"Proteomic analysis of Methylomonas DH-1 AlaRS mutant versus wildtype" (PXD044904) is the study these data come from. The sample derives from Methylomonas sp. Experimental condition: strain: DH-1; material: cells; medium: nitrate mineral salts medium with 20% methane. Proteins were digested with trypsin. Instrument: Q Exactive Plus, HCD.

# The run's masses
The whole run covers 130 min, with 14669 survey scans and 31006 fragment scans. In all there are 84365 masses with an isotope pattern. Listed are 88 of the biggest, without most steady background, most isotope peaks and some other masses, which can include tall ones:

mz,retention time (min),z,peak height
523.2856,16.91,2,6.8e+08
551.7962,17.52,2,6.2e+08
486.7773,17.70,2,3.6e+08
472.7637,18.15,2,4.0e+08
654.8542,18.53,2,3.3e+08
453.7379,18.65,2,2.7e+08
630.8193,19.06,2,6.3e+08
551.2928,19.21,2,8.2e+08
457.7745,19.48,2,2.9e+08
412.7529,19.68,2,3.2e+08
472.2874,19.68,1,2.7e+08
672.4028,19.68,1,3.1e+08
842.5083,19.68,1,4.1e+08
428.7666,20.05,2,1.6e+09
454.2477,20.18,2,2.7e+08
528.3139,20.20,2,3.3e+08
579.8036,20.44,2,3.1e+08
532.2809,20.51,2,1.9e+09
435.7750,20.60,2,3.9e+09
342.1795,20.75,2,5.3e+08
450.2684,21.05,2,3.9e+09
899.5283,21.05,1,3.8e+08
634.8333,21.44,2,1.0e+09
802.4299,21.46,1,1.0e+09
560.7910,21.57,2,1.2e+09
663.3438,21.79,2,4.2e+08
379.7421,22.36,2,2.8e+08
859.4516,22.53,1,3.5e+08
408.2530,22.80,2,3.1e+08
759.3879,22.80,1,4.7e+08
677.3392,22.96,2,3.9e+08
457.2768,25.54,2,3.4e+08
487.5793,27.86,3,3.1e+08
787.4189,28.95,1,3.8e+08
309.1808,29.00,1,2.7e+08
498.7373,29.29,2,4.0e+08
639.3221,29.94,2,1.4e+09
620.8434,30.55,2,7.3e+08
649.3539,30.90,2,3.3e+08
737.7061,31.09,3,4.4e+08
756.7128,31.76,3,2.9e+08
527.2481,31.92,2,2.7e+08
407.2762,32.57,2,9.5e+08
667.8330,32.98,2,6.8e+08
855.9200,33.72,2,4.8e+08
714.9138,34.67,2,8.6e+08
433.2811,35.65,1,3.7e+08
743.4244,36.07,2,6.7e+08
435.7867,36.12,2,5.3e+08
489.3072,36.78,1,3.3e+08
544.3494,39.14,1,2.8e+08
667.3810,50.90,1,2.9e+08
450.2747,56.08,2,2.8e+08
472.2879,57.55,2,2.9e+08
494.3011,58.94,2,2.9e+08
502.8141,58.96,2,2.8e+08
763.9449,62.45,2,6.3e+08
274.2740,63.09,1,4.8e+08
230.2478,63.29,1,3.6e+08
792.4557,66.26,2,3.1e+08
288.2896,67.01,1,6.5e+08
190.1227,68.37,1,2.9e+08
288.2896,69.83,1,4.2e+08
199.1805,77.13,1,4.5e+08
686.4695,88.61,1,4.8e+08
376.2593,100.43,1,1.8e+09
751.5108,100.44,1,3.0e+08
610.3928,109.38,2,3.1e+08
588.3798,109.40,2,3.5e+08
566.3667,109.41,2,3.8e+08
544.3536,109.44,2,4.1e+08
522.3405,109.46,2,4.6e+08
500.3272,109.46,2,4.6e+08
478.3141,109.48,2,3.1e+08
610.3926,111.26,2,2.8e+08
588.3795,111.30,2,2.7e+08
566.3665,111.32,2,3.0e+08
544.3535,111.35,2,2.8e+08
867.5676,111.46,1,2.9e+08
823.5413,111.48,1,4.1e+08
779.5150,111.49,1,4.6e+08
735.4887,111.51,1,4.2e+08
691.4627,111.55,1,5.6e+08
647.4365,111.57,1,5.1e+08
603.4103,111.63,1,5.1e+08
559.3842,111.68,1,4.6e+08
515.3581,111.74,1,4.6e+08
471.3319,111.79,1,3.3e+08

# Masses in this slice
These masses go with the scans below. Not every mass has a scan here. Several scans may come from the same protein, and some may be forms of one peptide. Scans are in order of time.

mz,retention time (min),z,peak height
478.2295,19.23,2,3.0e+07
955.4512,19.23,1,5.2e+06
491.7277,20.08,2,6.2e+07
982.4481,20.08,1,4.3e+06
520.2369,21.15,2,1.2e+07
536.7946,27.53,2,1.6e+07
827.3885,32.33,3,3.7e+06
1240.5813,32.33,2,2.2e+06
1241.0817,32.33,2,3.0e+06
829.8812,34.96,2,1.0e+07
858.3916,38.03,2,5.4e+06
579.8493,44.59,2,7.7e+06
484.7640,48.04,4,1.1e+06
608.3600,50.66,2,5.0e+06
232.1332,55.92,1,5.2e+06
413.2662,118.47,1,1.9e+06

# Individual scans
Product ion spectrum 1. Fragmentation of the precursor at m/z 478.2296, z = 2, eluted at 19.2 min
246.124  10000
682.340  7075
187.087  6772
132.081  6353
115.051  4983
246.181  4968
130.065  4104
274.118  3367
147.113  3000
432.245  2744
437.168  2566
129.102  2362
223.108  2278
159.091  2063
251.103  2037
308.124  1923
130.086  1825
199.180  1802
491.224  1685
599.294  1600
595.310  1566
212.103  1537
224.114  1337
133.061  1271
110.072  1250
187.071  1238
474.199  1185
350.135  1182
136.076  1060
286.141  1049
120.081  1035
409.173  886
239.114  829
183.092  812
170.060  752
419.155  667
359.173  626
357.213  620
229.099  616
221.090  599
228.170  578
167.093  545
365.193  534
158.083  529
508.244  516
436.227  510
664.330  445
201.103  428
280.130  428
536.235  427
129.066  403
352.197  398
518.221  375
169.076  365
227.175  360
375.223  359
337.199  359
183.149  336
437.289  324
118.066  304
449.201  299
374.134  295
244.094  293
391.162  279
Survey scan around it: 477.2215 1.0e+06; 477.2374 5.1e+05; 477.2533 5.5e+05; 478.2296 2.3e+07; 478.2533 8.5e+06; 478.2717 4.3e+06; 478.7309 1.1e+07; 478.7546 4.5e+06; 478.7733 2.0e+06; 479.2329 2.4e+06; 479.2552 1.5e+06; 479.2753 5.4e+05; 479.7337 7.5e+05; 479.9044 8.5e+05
Proposed peptide: SWSYGEVK
Confidence in the match: 0.99
Protein: DNA-directed RNA polymerase subunit beta' (rpoC, A0AA91DHX9, Methylomonas koyamae)
Fragment annotation: 129.102 = y1-18, 130.086 = y1-17, 136.076 = imm Y, 147.113 = y1, 159.091 = imm W, 228.170 = y2-18, 246.124 = a2, 246.181 = y2, 274.118 = b2, 286.141 = int. GEV, 308.124 = int. SYG, 350.135 = int. YGE, 357.213 = y3-18, 375.223 = y3, 432.245 = y4, 437.168 = int. SYGE, 449.201 = int. YGEV, 595.310 = y5, 664.330 = y6-18, 682.340 = y6

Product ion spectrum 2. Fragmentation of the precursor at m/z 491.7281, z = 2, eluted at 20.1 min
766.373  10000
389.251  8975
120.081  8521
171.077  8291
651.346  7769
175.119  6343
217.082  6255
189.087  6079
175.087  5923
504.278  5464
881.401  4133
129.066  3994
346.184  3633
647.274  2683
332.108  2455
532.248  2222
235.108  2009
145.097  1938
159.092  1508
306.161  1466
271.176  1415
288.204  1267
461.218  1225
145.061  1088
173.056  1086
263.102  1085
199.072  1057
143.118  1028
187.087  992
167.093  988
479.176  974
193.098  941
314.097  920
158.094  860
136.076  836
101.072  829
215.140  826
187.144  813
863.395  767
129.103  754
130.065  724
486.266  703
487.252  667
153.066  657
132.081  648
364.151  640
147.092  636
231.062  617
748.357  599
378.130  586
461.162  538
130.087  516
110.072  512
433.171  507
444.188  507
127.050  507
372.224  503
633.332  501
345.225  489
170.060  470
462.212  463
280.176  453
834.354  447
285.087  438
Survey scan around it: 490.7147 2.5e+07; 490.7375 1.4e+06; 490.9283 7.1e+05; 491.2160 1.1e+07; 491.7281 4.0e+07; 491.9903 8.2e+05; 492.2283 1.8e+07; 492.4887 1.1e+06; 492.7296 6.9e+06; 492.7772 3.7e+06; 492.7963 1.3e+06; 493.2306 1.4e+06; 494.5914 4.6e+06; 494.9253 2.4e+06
Proposed peptide: TDDFDTIR
Confidence in the match: 0.99
Protein: DNA-directed RNA polymerase subunit beta' (rpoC, A0AA91DHX9, Methylomonas koyamae)
Fragment annotation: 120.081 = imm F, 158.094 = y1-17, 175.119 = y1, 187.144 = int. TI-28, 189.087 = a2, 199.072 = b2-18, 215.140 = int. TI, 217.082 = b2, 231.062 = int. DD, 235.108 = int. DF-28, 263.102 = int. DF, 271.176 = y2-17, 288.204 = y2, 314.097 = b3-18, 332.108 = b3, 364.151 = int. FDT, 372.224 = y3-17, 378.130 = int. DDF, 389.251 = y3, 461.162 = b4-18, 479.176 = b4, 486.266 = y4-18, 487.252 = y4-17, 504.278 = y4, 633.332 = y5-18, 651.346 = y5, 748.357 = y6-18, 766.373 = y6, 863.395 = y7-18, 881.401 = y7

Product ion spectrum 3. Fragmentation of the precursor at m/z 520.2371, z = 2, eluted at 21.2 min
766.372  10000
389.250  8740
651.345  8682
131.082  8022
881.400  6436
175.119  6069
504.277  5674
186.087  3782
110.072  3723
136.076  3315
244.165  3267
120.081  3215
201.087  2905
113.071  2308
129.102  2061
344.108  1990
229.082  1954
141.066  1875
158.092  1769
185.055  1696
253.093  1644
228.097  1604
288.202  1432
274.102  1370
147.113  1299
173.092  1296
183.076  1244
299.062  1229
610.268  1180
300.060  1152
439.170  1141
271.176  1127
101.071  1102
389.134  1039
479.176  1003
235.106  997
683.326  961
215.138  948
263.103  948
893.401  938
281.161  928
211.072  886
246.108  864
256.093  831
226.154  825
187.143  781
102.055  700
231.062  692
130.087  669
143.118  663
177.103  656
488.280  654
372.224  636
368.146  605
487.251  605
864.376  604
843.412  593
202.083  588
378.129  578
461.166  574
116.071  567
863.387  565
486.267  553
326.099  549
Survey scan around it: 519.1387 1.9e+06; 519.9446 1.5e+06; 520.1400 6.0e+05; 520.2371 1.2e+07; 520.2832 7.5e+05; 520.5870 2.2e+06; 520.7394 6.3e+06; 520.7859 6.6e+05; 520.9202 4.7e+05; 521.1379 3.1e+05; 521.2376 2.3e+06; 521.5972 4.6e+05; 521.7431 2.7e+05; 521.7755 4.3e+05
Relative to scan 2, the neutral mass is about 57.02 Da heavier. Shared peaks include that scan's y1, y2, y3, y4, y5, y6 and y7. Shifted by that mass: scan 2's b2 to 274.102, b3 to 389.134.
Proposed peptide: [Carbamidomethyl]-TDDFDTIR
Confidence in the match: 0.90
Protein: DNA-directed RNA polymerase subunit beta' (rpoC, A0AA91DHX9, Methylomonas koyamae)
Fragment annotation: 120.081 = imm F, 131.082 = a1, 158.092 = y1-17, 175.119 = y1, 187.143 = int. TI-28, 215.138 = int. TI, 231.062 = int. DD, 235.106 = int. DF-28, 246.108 = a2, 256.093 = b2-18, 263.103 = int. DF, 271.176 = y2-17, 274.102 = b2, 288.202 = y2, 372.224 = y3-17, 378.129 = int. DDF, 389.134 = b3, 389.250 = y3, 479.176 = int. DFDT, 486.267 = y4-18, 487.251 = y4-17, 504.277 = y4, 651.345 = y5, 766.372 = y6, 863.387 = y7-18, 864.376 = y7-17, 881.400 = y7

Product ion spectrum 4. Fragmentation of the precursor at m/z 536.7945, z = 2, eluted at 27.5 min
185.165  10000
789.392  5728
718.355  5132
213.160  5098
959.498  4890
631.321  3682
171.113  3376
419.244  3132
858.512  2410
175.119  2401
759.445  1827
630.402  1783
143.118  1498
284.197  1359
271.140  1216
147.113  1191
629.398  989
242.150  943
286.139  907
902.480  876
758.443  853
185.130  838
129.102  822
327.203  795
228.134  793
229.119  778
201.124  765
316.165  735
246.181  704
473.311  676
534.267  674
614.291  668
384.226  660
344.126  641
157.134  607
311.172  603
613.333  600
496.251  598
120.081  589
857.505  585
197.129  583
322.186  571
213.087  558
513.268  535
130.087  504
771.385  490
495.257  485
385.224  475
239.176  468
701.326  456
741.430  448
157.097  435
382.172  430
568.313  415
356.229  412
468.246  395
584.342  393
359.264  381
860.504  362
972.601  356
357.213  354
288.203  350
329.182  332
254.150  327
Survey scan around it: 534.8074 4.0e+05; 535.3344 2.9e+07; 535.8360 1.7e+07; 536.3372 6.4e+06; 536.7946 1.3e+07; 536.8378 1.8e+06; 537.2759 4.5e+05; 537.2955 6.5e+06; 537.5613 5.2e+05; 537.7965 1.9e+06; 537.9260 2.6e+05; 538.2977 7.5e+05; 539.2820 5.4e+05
Proposed peptide: IGLASPDMIR
Confidence in the match: 0.99
Protein: DNA-directed RNA polymerase subunit beta' (rpoC, A0AA91DHX9, Methylomonas koyamae)
Fragment annotation: 143.118 = a2, 157.134 = int. LA-28, 171.113 = b2, 175.119 = y1, 185.130 = int. LA, 213.087 = int. PD, 242.150 = int. GLA, 284.197 = b3, 288.203 = y2, 316.165 = y5^2, 329.182 = int. GLAS, 344.126 = int. PDM, 419.244 = y3, 534.267 = y4, 614.291 = y5-17, 631.321 = y5, 701.326 = y6-17, 718.355 = y6, 771.385 = y7-18, 789.392 = y7, 902.480 = y8, 959.498 = y9
Another precursor seems to contribute: VLVEGVNLVK [z=2] - 147.113 = y1, 213.160 = b2, 246.181 = y2, 359.264 = y3, 473.311 = y4, 629.398 = y6, 758.443 = y7, 857.505 = y8

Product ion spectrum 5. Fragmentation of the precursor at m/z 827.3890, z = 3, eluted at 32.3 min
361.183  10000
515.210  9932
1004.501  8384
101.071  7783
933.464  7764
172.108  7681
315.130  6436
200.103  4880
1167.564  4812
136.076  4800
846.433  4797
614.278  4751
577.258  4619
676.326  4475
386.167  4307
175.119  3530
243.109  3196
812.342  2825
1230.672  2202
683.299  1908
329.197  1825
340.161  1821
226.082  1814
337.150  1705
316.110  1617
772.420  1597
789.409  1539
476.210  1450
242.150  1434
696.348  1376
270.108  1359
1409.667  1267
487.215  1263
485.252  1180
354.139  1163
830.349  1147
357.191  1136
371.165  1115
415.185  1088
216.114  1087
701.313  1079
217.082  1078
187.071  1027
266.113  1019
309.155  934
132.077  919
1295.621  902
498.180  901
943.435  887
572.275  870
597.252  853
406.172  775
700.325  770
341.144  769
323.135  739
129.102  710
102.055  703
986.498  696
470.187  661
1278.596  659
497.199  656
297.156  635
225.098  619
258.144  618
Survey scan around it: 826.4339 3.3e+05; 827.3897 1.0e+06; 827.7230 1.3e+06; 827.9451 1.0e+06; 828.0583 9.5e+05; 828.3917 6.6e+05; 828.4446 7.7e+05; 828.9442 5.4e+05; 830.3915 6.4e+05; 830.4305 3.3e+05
Proposed peptide: SAEAEVNEIQNQYASGLVTDGER
Confidence in the match: 0.99
Protein: a variant or close relative of DNA-directed RNA polymerase subunit beta' (rpoC, A0AA91DHX9, Methylomonas koyamae)
Fragment annotation: 101.071 = imm Q, 102.055 = imm E, 136.076 = imm Y, 175.119 = y1, 187.071 = int. GE, 217.082 = int. TD, 242.150 = int. IQ, 243.109 = int. QN, 258.144 = int. SGL, 270.108 = b3-18, 341.144 = b4-18, 361.183 = y3, 371.165 = int. QNQ, 406.172 = int. NQY, 470.187 = b5-18, 476.210 = y4, 577.258 = y5, 676.326 = y6, 683.299 = b7-18, 701.313 = b7, 789.409 = y7, 812.342 = b8-18, 830.349 = b8, 846.433 = y8, 933.464 = y9, 943.435 = b9, 986.498 = y10-18, 1004.501 = y10, 1167.564 = y11, 1278.596 = y12-17, 1295.621 = y12, 1409.667 = y13

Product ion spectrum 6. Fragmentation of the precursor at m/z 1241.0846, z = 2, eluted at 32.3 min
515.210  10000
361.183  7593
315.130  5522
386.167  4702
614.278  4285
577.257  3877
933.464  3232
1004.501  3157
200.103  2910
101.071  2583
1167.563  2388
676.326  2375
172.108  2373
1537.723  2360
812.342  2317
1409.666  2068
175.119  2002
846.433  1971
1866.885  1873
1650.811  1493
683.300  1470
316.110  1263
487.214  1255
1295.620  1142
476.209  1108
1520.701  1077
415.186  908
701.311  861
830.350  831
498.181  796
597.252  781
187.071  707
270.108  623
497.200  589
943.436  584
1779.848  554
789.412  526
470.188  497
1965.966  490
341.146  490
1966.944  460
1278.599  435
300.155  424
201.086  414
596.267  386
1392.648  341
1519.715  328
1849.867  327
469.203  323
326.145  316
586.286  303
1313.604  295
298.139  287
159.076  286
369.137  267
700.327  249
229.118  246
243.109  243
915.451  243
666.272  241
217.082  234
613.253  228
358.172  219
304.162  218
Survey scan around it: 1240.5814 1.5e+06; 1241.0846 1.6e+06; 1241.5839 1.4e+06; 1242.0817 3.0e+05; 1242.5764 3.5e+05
Proposed peptide: SAEAEVNEIQNQYASGLVTDGER via the M+1 peak
Confidence in the match: 0.99
Protein: a variant or close relative of DNA-directed RNA polymerase subunit beta' (rpoC, A0AA91DHX9, Methylomonas koyamae)
Fragment annotation: 101.071 = imm Q, 159.076 = b2, 175.119 = y1, 187.071 = int. GE, 201.086 = int. AE, 217.082 = int. TD, 229.118 = int. EV, 243.109 = int. QN, 270.108 = b3-18, 300.155 = int. AEV, 304.162 = y2, 341.146 = b4-18, 361.183 = y3, 470.188 = b5-18, 476.209 = y4, 577.257 = y5, 676.326 = y6, 683.300 = b7-18, 701.311 = b7, 789.412 = y7, 812.342 = b8-18, 830.350 = b8, 846.433 = y8, 915.451 = y9-18, 933.464 = y9, 943.436 = b9, 1004.501 = y10, 1167.563 = y11, 1278.599 = y12-17, 1295.620 = y12, 1313.604 = b12, 1392.648 = y13-17, 1409.666 = y13, 1519.715 = y14-18, 1520.701 = y14-17, 1537.723 = y14, 1650.811 = y15, 1779.848 = y16

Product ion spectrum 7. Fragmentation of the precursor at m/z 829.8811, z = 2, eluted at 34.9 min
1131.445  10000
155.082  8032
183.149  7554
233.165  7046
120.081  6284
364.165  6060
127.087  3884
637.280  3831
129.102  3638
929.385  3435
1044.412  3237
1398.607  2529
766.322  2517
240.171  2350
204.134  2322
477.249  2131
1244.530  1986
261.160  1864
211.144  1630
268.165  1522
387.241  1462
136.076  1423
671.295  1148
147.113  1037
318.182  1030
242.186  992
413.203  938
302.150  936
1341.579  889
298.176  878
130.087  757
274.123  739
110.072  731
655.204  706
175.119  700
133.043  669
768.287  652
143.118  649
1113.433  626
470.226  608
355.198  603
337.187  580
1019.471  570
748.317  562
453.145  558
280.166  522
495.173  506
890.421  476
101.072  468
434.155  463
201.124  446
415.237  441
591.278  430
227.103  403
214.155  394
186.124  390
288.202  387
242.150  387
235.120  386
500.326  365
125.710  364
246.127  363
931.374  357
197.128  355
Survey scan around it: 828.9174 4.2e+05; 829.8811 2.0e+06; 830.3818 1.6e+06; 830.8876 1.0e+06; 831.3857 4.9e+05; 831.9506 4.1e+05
Proposed peptide: IFGPISDYEC[Carbamidomethyl]LC[Carbamidomethyl]GK
Confidence in the match: 0.99
Protein: DNA-directed RNA polymerase subunit beta' (rpoC, A0AA91DHX9, Methylomonas koyamae)
Fragment annotation: 120.081 = imm F, 127.087 = int. GP-28, 129.102 = y1-18, 130.087 = y1-17, 133.043 = imm C(cam), 136.076 = imm Y, 147.113 = y1, 155.082 = int. GP, 183.149 = int. PI-28, 186.124 = y2-18, 201.124 = int. IS, 204.134 = y2, 211.144 = int. PI, 233.165 = a2, 246.127 = int. C[Carbamidomethyl]L-28, 261.160 = b2, 268.165 = int. GPI, 274.123 = int. C[Carbamidomethyl]L, 280.166 = int. PIS-18, 298.176 = int. PIS, 302.150 = int. FGP, 318.182 = b3, 355.198 = int. GPIS, 364.165 = y3, 387.241 = a4, 413.203 = int. PISD, 415.237 = b4, 434.155 = int. C[Carbamidomethyl]LC[Carbamidomethyl], 453.145 = int. YEC[Carbamidomethyl], 477.249 = y4, 495.173 = int. SDYE, 637.280 = y5, 671.295 = y11^2, 748.317 = y6-18, 766.322 = y6, 929.385 = y7, 1044.412 = y8, 1113.433 = y9-18, 1131.445 = y9, 1244.530 = y10, 1341.579 = y11, 1398.607 = y12

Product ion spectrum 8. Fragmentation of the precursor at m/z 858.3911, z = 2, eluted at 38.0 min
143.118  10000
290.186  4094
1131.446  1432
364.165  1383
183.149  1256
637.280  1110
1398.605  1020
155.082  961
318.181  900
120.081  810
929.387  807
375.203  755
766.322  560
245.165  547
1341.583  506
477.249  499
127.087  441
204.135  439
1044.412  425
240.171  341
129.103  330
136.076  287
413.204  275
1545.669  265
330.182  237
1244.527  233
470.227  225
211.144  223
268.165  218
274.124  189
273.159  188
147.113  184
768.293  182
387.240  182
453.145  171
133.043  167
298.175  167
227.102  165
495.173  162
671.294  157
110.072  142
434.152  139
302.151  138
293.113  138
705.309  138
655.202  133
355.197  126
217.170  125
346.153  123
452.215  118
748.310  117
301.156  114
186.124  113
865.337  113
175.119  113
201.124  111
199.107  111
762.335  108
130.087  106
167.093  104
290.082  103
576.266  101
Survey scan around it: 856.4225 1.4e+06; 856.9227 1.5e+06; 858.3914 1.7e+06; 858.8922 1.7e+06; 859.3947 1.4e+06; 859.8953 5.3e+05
Against scan 7, this peptide measures about 57.02 Da heavier. Shared peaks include that scan's y6, y7, y8, y9, y10, y11, y11^2 and y12. Shifted by that mass: that scan's b2 to 318.181, b3 to 375.203.
Proposed peptide: [Carbamidomethyl]-IFGPISDYEC[Carbamidomethyl]LC[Carbamidomethyl]GK
Confidence in the match: 0.85
Protein: DNA-directed RNA polymerase subunit beta' (rpoC, A0AA91DHX9, Methylomonas koyamae)
Fragment annotation: 120.081 = imm F, 127.087 = int. GP-28, 129.103 = y1-18, 130.087 = y1-17, 133.043 = imm C(cam), 136.076 = imm Y, 143.118 = a1, 147.113 = y1, 155.082 = int. GP, 183.149 = int. PI-28, 186.124 = y2-18, 201.124 = int. IS, 204.135 = y2, 211.144 = int. PI, 268.165 = int. GPI, 274.124 = int. C[Carbamidomethyl]L, 290.082 = int. EC[Carbamidomethyl], 290.186 = a2, 293.113 = int. YE, 298.175 = int. PIS, 302.151 = int. FGP, 318.181 = b2, 346.153 = y3-18, 355.197 = int. GPIS, 364.165 = y3, 375.203 = b3, 413.204 = int. PISD, 434.152 = int. C[Carbamidomethyl]LC[Carbamidomethyl], 453.145 = int. YEC[Carbamidomethyl], 477.249 = y4, 495.173 = int. SDYE, 576.266 = int. PISDY, 637.280 = y5, 671.294 = y11^2, 705.309 = int. PISDYE, 748.310 = y6-18, 766.322 = y6, 929.387 = y7, 1044.412 = y8, 1131.446 = y9, 1244.527 = y10, 1341.583 = y11, 1398.605 = y12, 1545.669 = y13

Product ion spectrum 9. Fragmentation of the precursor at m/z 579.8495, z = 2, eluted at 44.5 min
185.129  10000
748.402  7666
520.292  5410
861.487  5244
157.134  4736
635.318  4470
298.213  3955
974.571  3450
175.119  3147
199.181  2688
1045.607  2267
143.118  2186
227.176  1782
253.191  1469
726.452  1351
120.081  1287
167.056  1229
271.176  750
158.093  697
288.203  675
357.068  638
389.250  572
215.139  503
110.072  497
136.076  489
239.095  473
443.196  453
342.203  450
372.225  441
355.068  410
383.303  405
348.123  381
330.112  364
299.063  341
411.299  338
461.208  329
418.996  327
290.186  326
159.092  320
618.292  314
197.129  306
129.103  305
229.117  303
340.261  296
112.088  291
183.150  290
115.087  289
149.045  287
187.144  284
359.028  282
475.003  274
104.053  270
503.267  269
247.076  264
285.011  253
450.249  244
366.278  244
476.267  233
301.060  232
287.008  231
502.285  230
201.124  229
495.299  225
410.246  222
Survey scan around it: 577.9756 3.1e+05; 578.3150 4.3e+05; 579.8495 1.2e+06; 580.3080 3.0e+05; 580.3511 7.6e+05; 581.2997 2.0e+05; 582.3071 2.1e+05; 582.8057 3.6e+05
Proposed peptide: IALLLDMTLR
Confidence in the match: 0.99
Protein: DNA-directed RNA polymerase subunit beta' (rpoC, A0AA91DHX9, Methylomonas koyamae)
Fragment annotation: 104.053 = imm M, 112.088 = imm R-17, 157.134 = a2, 158.093 = y1-17, 175.119 = y1, 185.129 = b2, 187.144 = int. TL-28, 197.129 = int. TL-18, 199.181 = int. LL-28, 201.124 = int. LD-28, 215.139 = int. TL, 227.176 = int. LL, 229.117 = int. LD, 247.076 = int. DM, 271.176 = y2-17, 288.203 = y2, 298.213 = b3, 330.112 = int. DMT-18, 340.261 = int. LLL, 342.203 = int. LLD, 348.123 = int. DMT, 372.225 = y3-17, 383.303 = a4, 389.250 = y3, 411.299 = b4, 461.208 = int. LDMT, 502.285 = y4-18, 503.267 = y4-17, 520.292 = y4, 618.292 = y5-17, 635.318 = y5, 748.402 = y6, 861.487 = y7, 974.571 = y8, 1045.607 = y9

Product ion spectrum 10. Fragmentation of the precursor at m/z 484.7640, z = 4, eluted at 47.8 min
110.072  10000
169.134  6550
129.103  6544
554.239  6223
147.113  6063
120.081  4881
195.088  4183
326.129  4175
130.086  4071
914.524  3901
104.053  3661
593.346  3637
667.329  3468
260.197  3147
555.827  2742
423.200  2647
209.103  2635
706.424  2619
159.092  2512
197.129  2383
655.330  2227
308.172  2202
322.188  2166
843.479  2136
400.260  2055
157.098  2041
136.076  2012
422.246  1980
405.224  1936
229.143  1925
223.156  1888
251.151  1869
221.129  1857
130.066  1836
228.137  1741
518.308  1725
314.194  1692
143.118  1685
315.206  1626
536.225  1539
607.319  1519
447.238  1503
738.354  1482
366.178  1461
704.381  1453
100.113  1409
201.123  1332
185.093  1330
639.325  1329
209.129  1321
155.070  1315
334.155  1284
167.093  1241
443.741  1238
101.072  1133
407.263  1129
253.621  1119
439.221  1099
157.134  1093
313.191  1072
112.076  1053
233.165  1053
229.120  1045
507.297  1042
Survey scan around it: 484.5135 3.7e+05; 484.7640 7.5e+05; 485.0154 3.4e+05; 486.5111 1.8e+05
Proposed peptide: MGHIDLASPVAHIWFLK via the M+1 peak
Confidence in the match: 0.99
Protein: DNA-directed RNA polymerase subunit beta' (rpoC, A0AA91DHX9, Methylomonas koyamae)
Fragment annotation: 104.053 = imm M, 110.072 = imm H, 120.081 = imm F, 129.103 = y1-18, 130.086 = y1-17, 147.113 = y1, 157.098 = int. SP-28, 159.092 = imm W, 167.093 = int. GH-28, 169.134 = int. PV-28, 185.093 = int. SP, 195.088 = int. GH, 197.129 = int. PV, 201.123 = int. ID-28, 209.103 = int. AH, 223.156 = int. HI-28, 229.120 = int. ID, 251.151 = int. HI, 260.197 = y2, 308.172 = int. GHI, 322.188 = int. AHI, 326.129 = b3, 334.155 = int. WF, 366.178 = int. HID, 405.224 = int. PVAH, 407.263 = y3, 422.246 = y6^2, 423.200 = int. GHID, 447.238 = int. IWF, 507.297 = y8^2, 518.308 = int. PVAHI, 536.225 = b5-18, 554.239 = b5, 555.827 = y9^2, 593.346 = y4, 639.325 = a6, 667.329 = b6, 706.424 = y5, 738.354 = b7, 843.479 = y6, 914.524 = y7

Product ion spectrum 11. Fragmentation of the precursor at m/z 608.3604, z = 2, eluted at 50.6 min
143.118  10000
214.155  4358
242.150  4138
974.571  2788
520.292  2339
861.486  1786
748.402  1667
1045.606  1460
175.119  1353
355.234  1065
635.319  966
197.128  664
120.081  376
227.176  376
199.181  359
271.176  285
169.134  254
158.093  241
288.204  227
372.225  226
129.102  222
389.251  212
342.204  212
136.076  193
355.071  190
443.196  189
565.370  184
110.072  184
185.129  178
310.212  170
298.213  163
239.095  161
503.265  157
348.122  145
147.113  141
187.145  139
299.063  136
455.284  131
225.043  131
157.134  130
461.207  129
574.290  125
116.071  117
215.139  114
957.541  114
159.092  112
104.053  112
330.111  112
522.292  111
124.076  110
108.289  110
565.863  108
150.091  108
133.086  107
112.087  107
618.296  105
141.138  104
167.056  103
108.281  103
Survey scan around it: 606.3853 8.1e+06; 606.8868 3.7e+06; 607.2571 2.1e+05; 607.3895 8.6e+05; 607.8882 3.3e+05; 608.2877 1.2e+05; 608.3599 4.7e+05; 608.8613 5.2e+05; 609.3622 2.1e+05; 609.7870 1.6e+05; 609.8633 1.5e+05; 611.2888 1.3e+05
Relative to scan 9, this peptide measures about 57.02 Da heavier. The peaks in common include that scan's y2, y3, y4, y5, y6, y7, y8 and y9. Moved by the same mass: scan 9's b2 to 242.150, b3 to 355.234.
Proposed peptide: [Carbamidomethyl]-IALLLDMTLR
Confidence in the match: 0.85
Protein: DNA-directed RNA polymerase subunit beta' (rpoC, A0AA91DHX9, Methylomonas koyamae)
Fragment annotation: 104.053 = imm M, 112.087 = imm R-17, 143.118 = a1, 157.134 = int. AL-28, 158.093 = y1-17, 175.119 = y1, 185.129 = int. AL, 187.145 = int. TL-28, 197.128 = int. TL-18, 199.181 = int. LL-28, 214.155 = a2, 215.139 = int. TL, 227.176 = int. LL, 242.150 = b2, 271.176 = y2-17, 288.204 = y2, 298.213 = int. ALL, 330.111 = int. DMT-18, 342.204 = int. LLD, 348.122 = int. DMT, 355.234 = b3, 372.225 = y3-17, 389.251 = y3, 455.284 = int. LLLD, 461.207 = int. LDMT, 503.265 = y4-17, 520.292 = y4, 618.296 = y5-17, 635.319 = y5, 748.402 = y6, 861.486 = y7, 957.541 = y8-17, 974.571 = y8, 1045.606 = y9

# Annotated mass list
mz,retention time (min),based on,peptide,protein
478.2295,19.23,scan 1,SWSYGEVK,rpoC
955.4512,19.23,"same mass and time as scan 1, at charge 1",SWSYGEVK,rpoC
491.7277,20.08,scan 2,TDDFDTIR,rpoC
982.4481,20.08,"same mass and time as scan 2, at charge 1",TDDFDTIR,rpoC
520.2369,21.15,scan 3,[Carbamidomethyl]-TDDFDTIR,rpoC
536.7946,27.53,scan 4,IGLASPDMIR,rpoC
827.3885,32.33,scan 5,SAEAEVNEIQNQYASGLVTDGER,a variant or close relative of rpoC
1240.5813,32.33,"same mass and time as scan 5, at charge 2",SAEAEVNEIQNQYASGLVTDGER,a variant or close relative of rpoC
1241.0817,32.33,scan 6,SAEAEVNEIQNQYASGLVTDGER via the M+1 peak,a variant or close relative of rpoC
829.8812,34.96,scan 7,IFGPISDYEC[Carbamidomethyl]LC[Carbamidomethyl]GK,rpoC
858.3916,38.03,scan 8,[Carbamidomethyl]-IFGPISDYEC[Carbamidomethyl]LC[Carbamidomethyl]GK,rpoC
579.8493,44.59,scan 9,IALLLDMTLR,rpoC
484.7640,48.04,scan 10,MGHIDLASPVAHIWFLK via the M+1 peak,rpoC
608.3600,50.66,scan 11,[Carbamidomethyl]-IALLLDMTLR,rpoC
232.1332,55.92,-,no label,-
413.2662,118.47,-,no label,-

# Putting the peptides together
- Scans 1, 2, 3, 4, 5, 6, 7, 8, 9, 10 and 11: 7 peptides of DNA-directed RNA polymerase subunit beta' (rpoC, A0AA91DHX9, Methylomonas koyamae) or of its close relatives.